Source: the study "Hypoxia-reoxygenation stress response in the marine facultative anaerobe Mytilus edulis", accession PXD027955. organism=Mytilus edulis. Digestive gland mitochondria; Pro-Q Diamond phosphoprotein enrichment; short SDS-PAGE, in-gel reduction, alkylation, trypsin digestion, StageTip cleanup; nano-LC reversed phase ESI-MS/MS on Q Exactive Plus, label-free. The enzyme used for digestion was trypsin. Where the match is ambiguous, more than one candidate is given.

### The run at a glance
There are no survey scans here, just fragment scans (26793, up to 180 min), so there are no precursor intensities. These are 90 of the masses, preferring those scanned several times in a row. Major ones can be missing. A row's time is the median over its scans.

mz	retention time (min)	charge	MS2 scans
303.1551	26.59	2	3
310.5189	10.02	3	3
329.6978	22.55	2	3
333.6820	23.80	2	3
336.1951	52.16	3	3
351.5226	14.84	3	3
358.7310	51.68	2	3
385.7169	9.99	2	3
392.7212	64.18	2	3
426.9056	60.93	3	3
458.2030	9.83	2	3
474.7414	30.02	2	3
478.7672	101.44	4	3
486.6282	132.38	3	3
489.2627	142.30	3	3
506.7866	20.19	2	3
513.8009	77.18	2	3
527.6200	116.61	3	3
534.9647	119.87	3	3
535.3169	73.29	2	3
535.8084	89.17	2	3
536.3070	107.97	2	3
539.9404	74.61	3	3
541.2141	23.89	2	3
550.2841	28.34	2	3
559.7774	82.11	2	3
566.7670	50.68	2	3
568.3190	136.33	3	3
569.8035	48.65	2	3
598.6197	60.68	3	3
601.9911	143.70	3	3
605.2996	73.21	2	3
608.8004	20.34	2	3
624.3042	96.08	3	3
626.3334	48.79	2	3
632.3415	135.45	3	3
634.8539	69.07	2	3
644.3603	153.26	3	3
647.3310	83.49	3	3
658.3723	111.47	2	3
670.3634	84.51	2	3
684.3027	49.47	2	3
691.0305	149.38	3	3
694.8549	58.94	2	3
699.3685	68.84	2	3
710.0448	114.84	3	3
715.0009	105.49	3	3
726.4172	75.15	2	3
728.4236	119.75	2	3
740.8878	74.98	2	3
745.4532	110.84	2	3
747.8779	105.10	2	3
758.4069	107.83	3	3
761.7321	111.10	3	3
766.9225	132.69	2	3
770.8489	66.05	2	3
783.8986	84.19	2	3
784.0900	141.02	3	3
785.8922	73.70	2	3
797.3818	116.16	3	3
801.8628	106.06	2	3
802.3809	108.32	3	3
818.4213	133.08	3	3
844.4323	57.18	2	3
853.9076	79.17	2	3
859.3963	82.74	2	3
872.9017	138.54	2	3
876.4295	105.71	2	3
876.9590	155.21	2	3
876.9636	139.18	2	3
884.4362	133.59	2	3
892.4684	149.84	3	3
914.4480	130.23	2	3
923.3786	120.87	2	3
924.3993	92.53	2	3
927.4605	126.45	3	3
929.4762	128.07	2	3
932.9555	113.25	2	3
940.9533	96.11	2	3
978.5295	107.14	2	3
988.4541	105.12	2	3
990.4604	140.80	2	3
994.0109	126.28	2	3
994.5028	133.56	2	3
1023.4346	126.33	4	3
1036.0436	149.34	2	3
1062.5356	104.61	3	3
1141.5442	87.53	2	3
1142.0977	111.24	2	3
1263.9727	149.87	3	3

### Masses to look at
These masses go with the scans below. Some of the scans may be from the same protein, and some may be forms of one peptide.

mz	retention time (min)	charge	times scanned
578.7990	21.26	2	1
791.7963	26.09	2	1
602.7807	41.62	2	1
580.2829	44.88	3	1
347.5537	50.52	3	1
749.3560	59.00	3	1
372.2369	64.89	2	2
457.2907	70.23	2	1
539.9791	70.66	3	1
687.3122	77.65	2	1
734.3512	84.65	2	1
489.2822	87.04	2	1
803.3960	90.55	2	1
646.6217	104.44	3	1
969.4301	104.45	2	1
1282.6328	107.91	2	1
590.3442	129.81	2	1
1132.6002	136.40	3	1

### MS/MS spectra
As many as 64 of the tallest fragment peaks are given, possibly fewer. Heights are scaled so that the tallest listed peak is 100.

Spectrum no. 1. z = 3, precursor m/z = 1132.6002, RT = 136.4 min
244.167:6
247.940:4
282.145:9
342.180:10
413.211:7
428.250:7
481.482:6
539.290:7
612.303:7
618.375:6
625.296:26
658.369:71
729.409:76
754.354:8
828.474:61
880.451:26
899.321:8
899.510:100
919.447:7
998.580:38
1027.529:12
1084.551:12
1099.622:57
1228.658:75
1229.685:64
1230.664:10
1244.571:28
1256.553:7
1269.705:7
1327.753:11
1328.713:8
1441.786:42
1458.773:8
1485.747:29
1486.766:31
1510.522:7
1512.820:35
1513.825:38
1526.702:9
Match: no peptide assigned

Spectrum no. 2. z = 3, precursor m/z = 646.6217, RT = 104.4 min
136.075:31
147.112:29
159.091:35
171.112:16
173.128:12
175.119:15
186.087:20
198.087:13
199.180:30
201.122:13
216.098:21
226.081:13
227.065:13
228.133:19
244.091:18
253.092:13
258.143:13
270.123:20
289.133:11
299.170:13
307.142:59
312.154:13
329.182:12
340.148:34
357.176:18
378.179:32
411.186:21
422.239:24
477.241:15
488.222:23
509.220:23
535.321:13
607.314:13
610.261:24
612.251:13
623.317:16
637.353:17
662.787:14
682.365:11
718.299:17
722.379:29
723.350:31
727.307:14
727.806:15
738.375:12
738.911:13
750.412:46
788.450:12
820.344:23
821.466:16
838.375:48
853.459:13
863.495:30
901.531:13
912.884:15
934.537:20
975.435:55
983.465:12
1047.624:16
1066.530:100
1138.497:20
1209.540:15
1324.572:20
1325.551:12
Match: LGQWEDAYHDLTMAC(+57.02)K
Estimated confidence: confident
From: ST13 (MEDL_22120, A0A8S3RF16)
What each peak is: imm(Y) at 136.075, y1 at 147.112, imm(W) at 159.091, b2 at 171.112, internal-GQ at 186.087, internal-HD at 253.092, y2-H2O at 289.133, b3 at 299.170, y2 at 307.142, y3 at 378.179, y8(2+) at 488.222, y4 at 509.220, y5 at 610.261, y11(2+) at 662.787, y12-H2O(2+) at 718.299, y6 at 723.350, y12(2+) at 727.307, y12(2+) iso1 at 727.806, y13(2+) at 820.344, y7 at 838.375, y15(2+) at 912.884, y8 at 975.435, y9 at 1138.497, y10 at 1209.540, y11 at 1324.572
Probably mixed in: QDLALSQIFQK (2+), giving b2 at 244.091, b3 at 357.176, y3 at 422.239, y4 at 535.321, y6 at 750.412, y7 at 863.495, y8 at 934.537

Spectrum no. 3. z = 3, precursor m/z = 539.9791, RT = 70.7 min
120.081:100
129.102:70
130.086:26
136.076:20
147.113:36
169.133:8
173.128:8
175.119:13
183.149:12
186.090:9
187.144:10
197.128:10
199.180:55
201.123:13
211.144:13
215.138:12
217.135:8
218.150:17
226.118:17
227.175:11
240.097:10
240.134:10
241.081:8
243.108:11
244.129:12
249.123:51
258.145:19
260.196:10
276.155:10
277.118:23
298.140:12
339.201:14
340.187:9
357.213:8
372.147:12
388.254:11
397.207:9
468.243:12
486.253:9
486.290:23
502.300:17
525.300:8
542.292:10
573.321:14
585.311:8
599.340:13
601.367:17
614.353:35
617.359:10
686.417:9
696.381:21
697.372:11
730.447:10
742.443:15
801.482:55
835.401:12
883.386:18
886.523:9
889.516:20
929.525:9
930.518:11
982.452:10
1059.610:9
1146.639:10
Match: LISGTSGLFKPEAVAK
Estimated confidence: confident
From: 3-dehydrosphinganine reductase (MEDL_9313, A0A8S3QGA2)
What each peak is: imm(F) at 120.081, y1-H2O at 129.102, y1-NH3 at 130.086, y1 at 147.113, a2 at 199.180, y2-NH3 at 201.123, y2 at 218.150, b2 at 227.175, internal-ISG-H2O at 240.134, internal-ISG at 258.145, internal-PEA at 298.140, y4 at 388.254, internal-PEAV at 397.207, internal-PEAVA at 468.243, y6 at 614.353, y14(2+) at 696.381, y7 at 742.443, y8 at 889.516, y10 at 1059.610, y11 at 1146.639

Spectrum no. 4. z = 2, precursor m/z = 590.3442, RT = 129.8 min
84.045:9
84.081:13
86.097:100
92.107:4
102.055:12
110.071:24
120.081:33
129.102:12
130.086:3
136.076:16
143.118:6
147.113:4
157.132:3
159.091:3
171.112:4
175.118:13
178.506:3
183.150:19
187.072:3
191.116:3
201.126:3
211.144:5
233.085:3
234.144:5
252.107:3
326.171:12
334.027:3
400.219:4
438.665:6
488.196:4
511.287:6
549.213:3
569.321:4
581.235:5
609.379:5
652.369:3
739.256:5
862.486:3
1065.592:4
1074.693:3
Match: no reliable match

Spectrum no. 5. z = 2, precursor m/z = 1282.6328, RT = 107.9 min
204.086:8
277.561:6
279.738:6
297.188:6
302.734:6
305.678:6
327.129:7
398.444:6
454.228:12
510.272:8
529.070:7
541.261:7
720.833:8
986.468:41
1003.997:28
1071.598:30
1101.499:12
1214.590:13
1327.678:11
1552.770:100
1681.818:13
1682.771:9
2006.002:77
Match: QSELTPGGIEPQILDYQTQQYR
Estimated confidence: probable
From: E1.3.3.6 (MEDL_12348, A0A8S3QSF4)
What each peak is: b3-H2O at 327.129, internal-PGGIE at 454.228, b5-H2O at 541.261, y7 at 986.468, y8 at 1101.499, y9 at 1214.590, y10 at 1327.678, y12 at 1552.770, y13 at 1681.818, y17 at 2006.002

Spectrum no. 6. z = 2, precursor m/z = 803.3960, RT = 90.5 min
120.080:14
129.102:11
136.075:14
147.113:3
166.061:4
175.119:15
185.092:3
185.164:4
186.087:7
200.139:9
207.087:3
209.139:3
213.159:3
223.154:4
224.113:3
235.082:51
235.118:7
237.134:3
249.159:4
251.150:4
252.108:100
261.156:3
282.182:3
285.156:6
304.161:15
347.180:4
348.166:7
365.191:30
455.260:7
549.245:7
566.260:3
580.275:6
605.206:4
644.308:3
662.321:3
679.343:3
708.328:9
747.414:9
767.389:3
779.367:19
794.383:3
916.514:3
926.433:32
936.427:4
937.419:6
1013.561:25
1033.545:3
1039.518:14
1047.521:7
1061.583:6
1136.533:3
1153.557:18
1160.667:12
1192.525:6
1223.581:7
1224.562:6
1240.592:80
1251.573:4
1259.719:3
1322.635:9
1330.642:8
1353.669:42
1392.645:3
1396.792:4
Match: NHISNLFAGAFEER selected as M+1
Estimated confidence: confident
From: 2-hydroxyacyl-CoA lyase 2 (MEDL_56214, A0A8S3UCU0)
What each peak is: imm(F) at 120.080, y1 at 175.119, internal-HI-CO at 223.154, a2 at 224.113, b2-NH3 at 235.082, internal-HI at 251.150, b2 at 252.108, y2 at 304.161, b3-H2O at 347.180, b3-NH3 at 348.166, b3 at 365.191, b5-NH3 at 549.245, b5 at 566.260, y4 at 580.275, b6-NH3 at 662.321, b6 at 679.343, y6 at 708.328, y7 at 779.367, precursor-NH3(2+) at 794.383, y8 at 926.433, y9 at 1039.518, y10-NH3 at 1136.533, y10 at 1153.557, y11 at 1240.592, y12 at 1353.669

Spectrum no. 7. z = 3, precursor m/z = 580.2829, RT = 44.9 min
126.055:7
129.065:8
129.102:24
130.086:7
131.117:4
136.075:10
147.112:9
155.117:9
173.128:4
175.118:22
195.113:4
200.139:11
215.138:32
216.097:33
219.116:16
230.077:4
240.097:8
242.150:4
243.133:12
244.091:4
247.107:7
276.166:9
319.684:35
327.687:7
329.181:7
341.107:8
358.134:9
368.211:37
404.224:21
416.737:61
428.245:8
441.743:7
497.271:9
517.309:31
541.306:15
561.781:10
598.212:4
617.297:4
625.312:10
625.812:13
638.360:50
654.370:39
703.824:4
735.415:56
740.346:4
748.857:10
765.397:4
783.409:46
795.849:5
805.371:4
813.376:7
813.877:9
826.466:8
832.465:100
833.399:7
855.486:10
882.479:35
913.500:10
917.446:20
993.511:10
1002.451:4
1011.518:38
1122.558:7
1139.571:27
Match: IEDNQQEVEHLQTR
Estimated confidence: confident
From: ERC1 (MEDL_30147, A0A8S3S5V0)
What each peak is: y1 at 175.118, a2 at 215.138, b2 at 243.133, y2 at 276.166, y5(2+) at 327.687, internal-DNQ at 358.134, y3 at 404.224, y7(2+) at 441.743, y4 at 517.309, y9-NH3(2+) at 561.781, y10-H2O(2+) at 625.312, y10-NH3(2+) at 625.812, y5 at 654.370, y12-NH3(2+) at 740.346, y12(2+) at 748.857, y6-H2O at 765.397, y6 at 783.409, y13(2+) at 813.376, y13(2+) iso1 at 813.877, y7 at 882.479, y8-H2O at 993.511, y8 at 1011.518, y9-NH3 at 1122.558, y9 at 1139.571
Probably mixed in: TNLPPPPTPAR (2+), giving b2 at 216.097, b3 at 329.181, y5 at 541.306, y6 at 638.360, y7 at 735.415, y8 at 832.465

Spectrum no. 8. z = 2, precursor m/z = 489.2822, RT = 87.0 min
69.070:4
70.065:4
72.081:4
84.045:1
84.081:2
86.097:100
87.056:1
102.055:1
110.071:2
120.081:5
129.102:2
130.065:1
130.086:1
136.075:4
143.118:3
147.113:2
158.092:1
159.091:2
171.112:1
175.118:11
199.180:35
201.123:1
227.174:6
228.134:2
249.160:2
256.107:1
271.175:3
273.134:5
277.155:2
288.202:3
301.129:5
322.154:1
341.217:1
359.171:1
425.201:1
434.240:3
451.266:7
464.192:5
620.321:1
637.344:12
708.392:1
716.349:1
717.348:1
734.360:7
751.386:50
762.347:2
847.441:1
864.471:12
Match: IINWYLR
Estimated confidence: confident
From: 2-hydroxyacyl-CoA lyase 2 (MEDL_56214, A0A8S3UCU0)
What each peak is: imm(L/I) at 86.097, imm(N) at 87.056, imm(Y) at 136.075, y1-NH3 at 158.092, imm(W) at 159.091, y1 at 175.118, a2 at 199.180, b2 at 227.174, internal-IN at 228.134, internal-YL-CO at 249.160, y2-NH3 at 271.175, internal-NW-CO at 273.134, internal-YL at 277.155, y2 at 288.202, internal-NW at 301.129, b3 at 341.217, y3-NH3 at 434.240, y3 at 451.266, internal-NWY at 464.192, y4-NH3 at 620.321, y4 at 637.344, y5-NH3 at 734.360, y5 at 751.386, y6-NH3 at 847.441, y6 at 864.471

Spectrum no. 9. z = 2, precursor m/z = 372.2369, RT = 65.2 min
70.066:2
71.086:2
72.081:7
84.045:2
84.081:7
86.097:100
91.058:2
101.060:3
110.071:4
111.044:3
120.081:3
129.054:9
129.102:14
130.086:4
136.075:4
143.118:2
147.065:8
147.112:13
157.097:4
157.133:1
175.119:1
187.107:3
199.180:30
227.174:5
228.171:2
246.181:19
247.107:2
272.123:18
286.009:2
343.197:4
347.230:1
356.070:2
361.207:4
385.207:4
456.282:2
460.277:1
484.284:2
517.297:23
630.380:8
Match: LLGVDVK
Estimated confidence: confident
From: Uncharacterized protein (MEDL_28386, A0A8S3S624)
What each peak is: imm(V) at 72.081, imm(K-NH3) at 84.081, imm(L/I) at 86.097, y1-H2O at 129.102, y1-NH3 at 130.086, y1 at 147.112, internal-GV at 157.097, a2 at 199.180, b2 at 227.174, y2-H2O at 228.171, y2 at 246.181, internal-GVD at 272.123, y3-H2O at 343.197, y3 at 361.207, internal-LGVD at 385.207, y4 at 460.277, y5 at 517.297, y6 at 630.380

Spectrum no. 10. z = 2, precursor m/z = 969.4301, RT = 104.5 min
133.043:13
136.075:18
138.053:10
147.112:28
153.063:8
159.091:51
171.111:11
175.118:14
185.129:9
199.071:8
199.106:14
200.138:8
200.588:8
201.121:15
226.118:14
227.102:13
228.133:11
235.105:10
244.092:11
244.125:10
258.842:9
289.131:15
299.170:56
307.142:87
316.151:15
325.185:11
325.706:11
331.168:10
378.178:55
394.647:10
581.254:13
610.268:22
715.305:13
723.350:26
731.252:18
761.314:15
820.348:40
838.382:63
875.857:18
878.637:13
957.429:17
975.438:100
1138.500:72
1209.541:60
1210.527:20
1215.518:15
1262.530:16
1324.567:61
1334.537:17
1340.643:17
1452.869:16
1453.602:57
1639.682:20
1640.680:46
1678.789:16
Same neutral mass as scan 2, in a different charge state and at about the same time. Shared peaks include scan 2's y5, y6, y7, y8, y9, y10, y11 and y13(2+).
Match: LGQWEDAYHDLTMAC(+57.02)K
Estimated confidence: confident
From: ST13 (MEDL_22120, A0A8S3RF16)
What each peak is: imm(C(cam)) at 133.043, imm(Y) at 136.075, y1 at 147.112, imm(W) at 159.091, b2 at 171.111, internal-AY at 235.105, y2-H2O at 289.131, b3 at 299.170, y2 at 307.142, y3 at 378.178, y5 at 610.268, y6 at 723.350, y13(2+) at 820.348, y7 at 838.382, y14-NH3(2+) at 875.857, y8-H2O at 957.429, y8 at 975.438, y9 at 1138.500, y10 at 1209.541, b10 at 1215.518, y11 at 1324.567, y12 at 1453.602, y13 at 1639.682

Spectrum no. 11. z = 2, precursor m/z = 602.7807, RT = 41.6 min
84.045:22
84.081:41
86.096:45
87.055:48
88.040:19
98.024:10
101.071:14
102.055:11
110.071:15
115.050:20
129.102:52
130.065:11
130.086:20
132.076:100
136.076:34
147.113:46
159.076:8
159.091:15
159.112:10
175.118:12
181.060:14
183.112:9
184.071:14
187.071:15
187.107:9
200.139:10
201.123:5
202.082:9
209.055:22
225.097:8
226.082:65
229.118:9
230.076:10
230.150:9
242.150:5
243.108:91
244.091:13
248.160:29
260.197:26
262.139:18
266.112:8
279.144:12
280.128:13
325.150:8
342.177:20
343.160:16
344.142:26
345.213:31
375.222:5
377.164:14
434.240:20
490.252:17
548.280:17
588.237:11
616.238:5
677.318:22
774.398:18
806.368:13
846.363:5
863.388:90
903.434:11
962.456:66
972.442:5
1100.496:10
Match: NQVGEENWTK
Estimated confidence: confident
From: TNPO1 (MEDL_51348, A0A8S3U905)
What each peak is: imm(E-H2O) at 84.045, imm(K-NH3) at 84.081, a1 at 87.055, imm(Q) at 101.071, imm(E) at 102.055, y1-H2O at 129.102, y1-NH3 at 130.086, y1 at 147.113, internal-GE-CO at 159.076, imm(W) at 159.091, internal-GE at 187.071, b2-H2O at 225.097, b2-NH3 at 226.082, y2-H2O at 230.150, b2 at 243.108, internal-EN at 244.091, y2 at 248.160, b3-NH3 at 325.150, b3 at 342.177, y3 at 434.240, y4 at 548.280, y5 at 677.318, y6 at 806.368, y7-NH3 at 846.363, y7 at 863.388, y8 at 962.456

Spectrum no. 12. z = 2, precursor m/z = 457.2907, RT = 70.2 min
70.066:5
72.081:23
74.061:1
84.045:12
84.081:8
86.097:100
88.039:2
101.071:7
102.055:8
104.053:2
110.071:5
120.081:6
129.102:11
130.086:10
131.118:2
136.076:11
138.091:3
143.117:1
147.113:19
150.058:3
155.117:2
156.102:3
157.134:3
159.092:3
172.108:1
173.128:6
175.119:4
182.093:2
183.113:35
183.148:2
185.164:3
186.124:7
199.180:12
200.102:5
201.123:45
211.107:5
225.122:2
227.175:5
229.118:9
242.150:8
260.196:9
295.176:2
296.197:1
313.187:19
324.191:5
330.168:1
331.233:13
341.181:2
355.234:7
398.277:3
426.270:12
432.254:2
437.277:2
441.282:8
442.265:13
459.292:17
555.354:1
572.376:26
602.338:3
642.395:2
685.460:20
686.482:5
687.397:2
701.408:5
Match: EVLLQAIK
Estimated confidence: confident
From: 2-hydroxyacyl-CoA lyase 2 (MEDL_56214, A0A8S3UCU0)
What each peak is: imm(V) at 72.081, imm(E-H2O) at 84.045, imm(K-NH3) at 84.081, imm(L/I) at 86.097, imm(Q) at 101.071, a1 at 102.055, y1-H2O at 129.102, y1-NH3 at 130.086, y1 at 147.113, internal-QA-CO at 172.108, internal-LL-CO at 199.180, internal-QA at 200.102, a2 at 201.123, b2-H2O at 211.107, internal-LL at 227.175, b2 at 229.118, internal-LQ at 242.150, y2 at 260.196, internal-LQA at 313.187, b3-H2O at 324.191, y3 at 331.233, internal-LLQ at 355.234, internal-LLQA at 426.270, b4-H2O at 437.277, y4-H2O at 441.282, y4-NH3 at 442.265, y4 at 459.292, y5-NH3 at 555.354, y5 at 572.376, y6 at 685.460

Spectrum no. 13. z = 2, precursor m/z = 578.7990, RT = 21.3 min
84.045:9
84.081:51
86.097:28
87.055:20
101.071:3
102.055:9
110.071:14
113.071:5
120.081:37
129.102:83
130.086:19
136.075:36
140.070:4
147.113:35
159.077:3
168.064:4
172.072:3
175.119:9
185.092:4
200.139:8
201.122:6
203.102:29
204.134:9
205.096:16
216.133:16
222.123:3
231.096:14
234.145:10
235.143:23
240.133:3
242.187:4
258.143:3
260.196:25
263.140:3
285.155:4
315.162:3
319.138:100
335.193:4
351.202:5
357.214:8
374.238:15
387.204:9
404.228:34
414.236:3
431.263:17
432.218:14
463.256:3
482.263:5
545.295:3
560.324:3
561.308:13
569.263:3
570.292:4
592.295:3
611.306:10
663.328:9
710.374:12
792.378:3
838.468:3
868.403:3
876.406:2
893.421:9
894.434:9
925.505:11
Match: no confident match

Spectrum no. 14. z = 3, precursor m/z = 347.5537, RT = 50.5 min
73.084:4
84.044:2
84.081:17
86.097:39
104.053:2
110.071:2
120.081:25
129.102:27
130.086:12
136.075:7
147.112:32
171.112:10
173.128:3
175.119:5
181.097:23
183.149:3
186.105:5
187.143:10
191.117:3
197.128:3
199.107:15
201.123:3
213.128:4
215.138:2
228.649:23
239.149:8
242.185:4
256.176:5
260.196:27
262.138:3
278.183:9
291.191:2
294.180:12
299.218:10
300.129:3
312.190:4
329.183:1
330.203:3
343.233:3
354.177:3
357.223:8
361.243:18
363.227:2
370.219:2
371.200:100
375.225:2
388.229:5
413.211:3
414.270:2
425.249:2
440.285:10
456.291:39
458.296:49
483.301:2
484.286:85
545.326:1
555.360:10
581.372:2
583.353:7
Match: VRDIVPTLK
Estimated confidence: confident
From: 2-hydroxyacyl-CoA lyase 2 (MEDL_56214, A0A8S3UCU0)
What each peak is: imm(K-NH3) at 84.081, imm(L/I) at 86.097, b2-NH3(2+) at 120.081, y1-H2O at 129.102, y1-NH3 at 130.086, y1 at 147.112, internal-PT-CO at 171.112, internal-PT-H2O at 181.097, b3(2+) at 186.105, internal-TL-CO at 187.143, internal-VP at 197.128, internal-PT at 199.107, internal-TL at 215.138, b2-NH3 at 239.149, y2-H2O at 242.185, b2 at 256.176, y2 at 260.196, internal-PTL-H2O at 294.180, internal-PTL at 312.190, y3-H2O at 343.233, b3-NH3 at 354.177, y3 at 361.243, b3 at 371.200, y4-H2O at 440.285, a4 at 456.291, y4 at 458.296, b4 at 484.286, a5 at 555.360, b5 at 583.353

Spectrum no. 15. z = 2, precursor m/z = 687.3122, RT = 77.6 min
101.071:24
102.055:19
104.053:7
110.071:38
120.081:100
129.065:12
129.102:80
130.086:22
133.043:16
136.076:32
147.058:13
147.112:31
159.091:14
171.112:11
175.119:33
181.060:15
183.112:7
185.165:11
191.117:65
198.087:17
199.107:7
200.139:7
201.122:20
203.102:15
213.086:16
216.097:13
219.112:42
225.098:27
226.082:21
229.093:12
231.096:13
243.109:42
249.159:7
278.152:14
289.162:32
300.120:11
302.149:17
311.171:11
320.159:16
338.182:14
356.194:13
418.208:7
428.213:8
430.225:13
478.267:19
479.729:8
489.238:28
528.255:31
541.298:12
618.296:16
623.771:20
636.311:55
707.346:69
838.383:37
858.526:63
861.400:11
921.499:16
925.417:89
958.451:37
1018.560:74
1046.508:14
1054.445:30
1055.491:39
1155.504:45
Match: AFTESMAFAENR
Estimated confidence: confident
From: Uncharacterized protein (MEDL_16244, A0A8S3R999)
What each peak is: imm(E) at 102.055, imm(M) at 104.053, imm(F) at 120.081, y1 at 175.119, a2 at 191.117, internal-TE-CO at 203.102, internal-TE-H2O at 213.086, b2 at 219.112, internal-TE at 231.096, y2 at 289.162, b3-H2O at 302.149, b3 at 320.159, y3 at 418.208, y4 at 489.238, y5-H2O at 618.296, y5 at 636.311, y6 at 707.346, y7 at 838.383, y8 at 925.417, y10 at 1155.504

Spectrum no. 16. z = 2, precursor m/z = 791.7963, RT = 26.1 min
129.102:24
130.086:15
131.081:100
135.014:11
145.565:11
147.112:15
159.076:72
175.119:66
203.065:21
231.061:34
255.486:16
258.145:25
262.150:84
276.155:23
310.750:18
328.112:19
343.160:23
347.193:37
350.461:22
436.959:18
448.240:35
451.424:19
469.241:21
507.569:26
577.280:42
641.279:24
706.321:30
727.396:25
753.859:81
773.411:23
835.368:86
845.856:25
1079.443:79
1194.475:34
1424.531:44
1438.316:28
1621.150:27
Match: SADDDDEEEETAEK
Estimated confidence: confident
From: Reverse transcriptase (MEDL_42620, A0A8S3THA3)
What each peak is: y1-H2O at 129.102, y1-NH3 at 130.086, a2 at 131.081, y1 at 147.112, b2 at 159.076, internal-DD-CO at 203.065, internal-DD at 231.061, y2-H2O at 258.145, y2 at 276.155, y3 at 347.193, y4 at 448.240, y5 at 577.280, y6 at 706.321, y7 at 835.368, y9 at 1079.443, y10 at 1194.475, y12 at 1424.531

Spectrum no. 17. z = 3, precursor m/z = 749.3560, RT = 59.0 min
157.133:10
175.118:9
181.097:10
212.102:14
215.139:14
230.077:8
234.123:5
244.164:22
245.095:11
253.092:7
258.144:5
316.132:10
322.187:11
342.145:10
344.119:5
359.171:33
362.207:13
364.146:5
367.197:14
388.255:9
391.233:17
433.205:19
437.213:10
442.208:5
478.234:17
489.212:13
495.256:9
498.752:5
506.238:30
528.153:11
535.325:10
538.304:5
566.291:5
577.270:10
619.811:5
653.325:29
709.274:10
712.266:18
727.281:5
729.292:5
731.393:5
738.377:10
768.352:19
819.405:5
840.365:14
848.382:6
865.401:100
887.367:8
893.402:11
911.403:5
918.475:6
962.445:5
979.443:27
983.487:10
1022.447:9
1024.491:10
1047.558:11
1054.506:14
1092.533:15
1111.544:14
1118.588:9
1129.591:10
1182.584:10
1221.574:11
Match: AIHDC(+57.02)DKAIELNPDSAQGYK selected as M+1
Estimated confidence: confident
From: ST13 (MEDL_22120, A0A8S3RF16)
What each peak is: a2 at 157.133, internal-NP at 212.102, internal-HD at 253.092, b3 at 322.187, y3 at 367.197, y8(2+) at 433.205, b4 at 437.213, y4-NH3 at 478.234, y4 at 495.256, internal-HDC(+57.02)D at 528.153, y5 at 566.291, b10(2+) at 577.270, y6 at 653.325, b6 at 712.266, y7 at 768.352, b7 at 840.365, y8-NH3 at 848.382, y8 at 865.401, b8-H2O at 893.402, b8 at 911.403, y17(2+) at 962.445, y9 at 979.443, y18-NH3(2+) at 1022.447, b9 at 1024.491, y10 at 1092.533, y11 at 1221.574

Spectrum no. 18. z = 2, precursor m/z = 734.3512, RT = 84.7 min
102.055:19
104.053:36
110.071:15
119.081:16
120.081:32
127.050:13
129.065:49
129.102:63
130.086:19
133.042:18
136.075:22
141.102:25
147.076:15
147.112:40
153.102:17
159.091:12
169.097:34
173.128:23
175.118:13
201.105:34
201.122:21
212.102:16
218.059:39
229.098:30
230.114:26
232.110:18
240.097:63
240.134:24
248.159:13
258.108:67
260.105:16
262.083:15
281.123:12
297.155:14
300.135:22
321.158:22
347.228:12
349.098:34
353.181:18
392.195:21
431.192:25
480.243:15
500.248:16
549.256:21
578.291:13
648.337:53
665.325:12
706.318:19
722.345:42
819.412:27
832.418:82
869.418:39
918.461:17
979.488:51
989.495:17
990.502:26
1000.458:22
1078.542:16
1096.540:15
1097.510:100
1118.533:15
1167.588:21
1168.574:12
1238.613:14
Match: EQLPMFGSSVAC(+71.04)K
Estimated confidence: probable
From: 2-hydroxyacyl-CoA lyase 2 (MEDL_56214, A0A8S3UCU0)
What each peak is: a1 at 102.055, imm(M) at 104.053, imm(F) at 120.081, y1-H2O at 129.102, y1-NH3 at 130.086, y1 at 147.112, a2 at 230.114, b2-H2O at 240.097, b2 at 258.108, y2 at 321.158, b3-H2O at 353.181, y3 at 392.195, y10(2+) at 549.256, y5 at 578.291, y6 at 665.325, y7 at 722.345, y8 at 869.418, y9 at 1000.458, y10 at 1097.510

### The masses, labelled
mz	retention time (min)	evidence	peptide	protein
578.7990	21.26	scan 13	unknown	-
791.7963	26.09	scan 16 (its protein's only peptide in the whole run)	SADDDDEEEETAEK	Reverse transcriptase (A0A8S3THA3) (rests on one peptide)
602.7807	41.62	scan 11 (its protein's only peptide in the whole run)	NQVGEENWTK	TNPO1 (A0A8S3U905) (rests on one peptide)
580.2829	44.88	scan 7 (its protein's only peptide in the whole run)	IEDNQQEVEHLQTR	ERC1 (A0A8S3S5V0) (rests on one peptide)
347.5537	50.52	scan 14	VRDIVPTLK	2-hydroxyacyl-CoA lyase 2 (A0A8S3UCU0)
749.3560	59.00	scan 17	AIHDC(+57.02)DKAIELNPDSAQGYK selected as M+1	ST13 (A0A8S3RF16)
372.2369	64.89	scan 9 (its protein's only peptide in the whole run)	LLGVDVK	Uncharacterized protein (A0A8S3S624) (rests on one peptide)
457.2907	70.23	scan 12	EVLLQAIK	2-hydroxyacyl-CoA lyase 2 (A0A8S3UCU0)
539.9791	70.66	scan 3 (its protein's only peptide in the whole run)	LISGTSGLFKPEAVAK	3-dehydrosphinganine reductase (A0A8S3QGA2) (rests on one peptide)
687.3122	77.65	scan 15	AFTESMAFAENR	Uncharacterized protein (A0A8S3R999)
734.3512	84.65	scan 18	EQLPMFGSSVAC(+71.04)K	2-hydroxyacyl-CoA lyase 2 (A0A8S3UCU0)
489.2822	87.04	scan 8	IINWYLR	2-hydroxyacyl-CoA lyase 2 (A0A8S3UCU0)
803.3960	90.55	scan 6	NHISNLFAGAFEER selected as M+1	2-hydroxyacyl-CoA lyase 2 (A0A8S3UCU0)
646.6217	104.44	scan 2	LGQWEDAYHDLTMAC(+57.02)K	ST13 (A0A8S3RF16)
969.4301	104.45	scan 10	LGQWEDAYHDLTMAC(+57.02)K	ST13 (A0A8S3RF16)
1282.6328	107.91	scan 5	QSELTPGGIEPQILDYQTQQYR	E1.3.3.6 (A0A8S3QSF4)
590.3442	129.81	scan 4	unknown	-
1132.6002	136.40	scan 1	unknown	-

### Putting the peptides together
- Scans 2, 10 and 17: 2 peptides of ST13 (MEDL_22120, A0A8S3RF16). These scans cover residues 168-187 and 196-211 of its 401 residues.
- Scans 6, 8, 12, 14 and 18: 5 peptides of 2-hydroxyacyl-CoA lyase 2 (MEDL_56214, A0A8S3UCU0). These scans cover residues 199-207, 254-274, 575-587 and 617-624 of its 650 residues.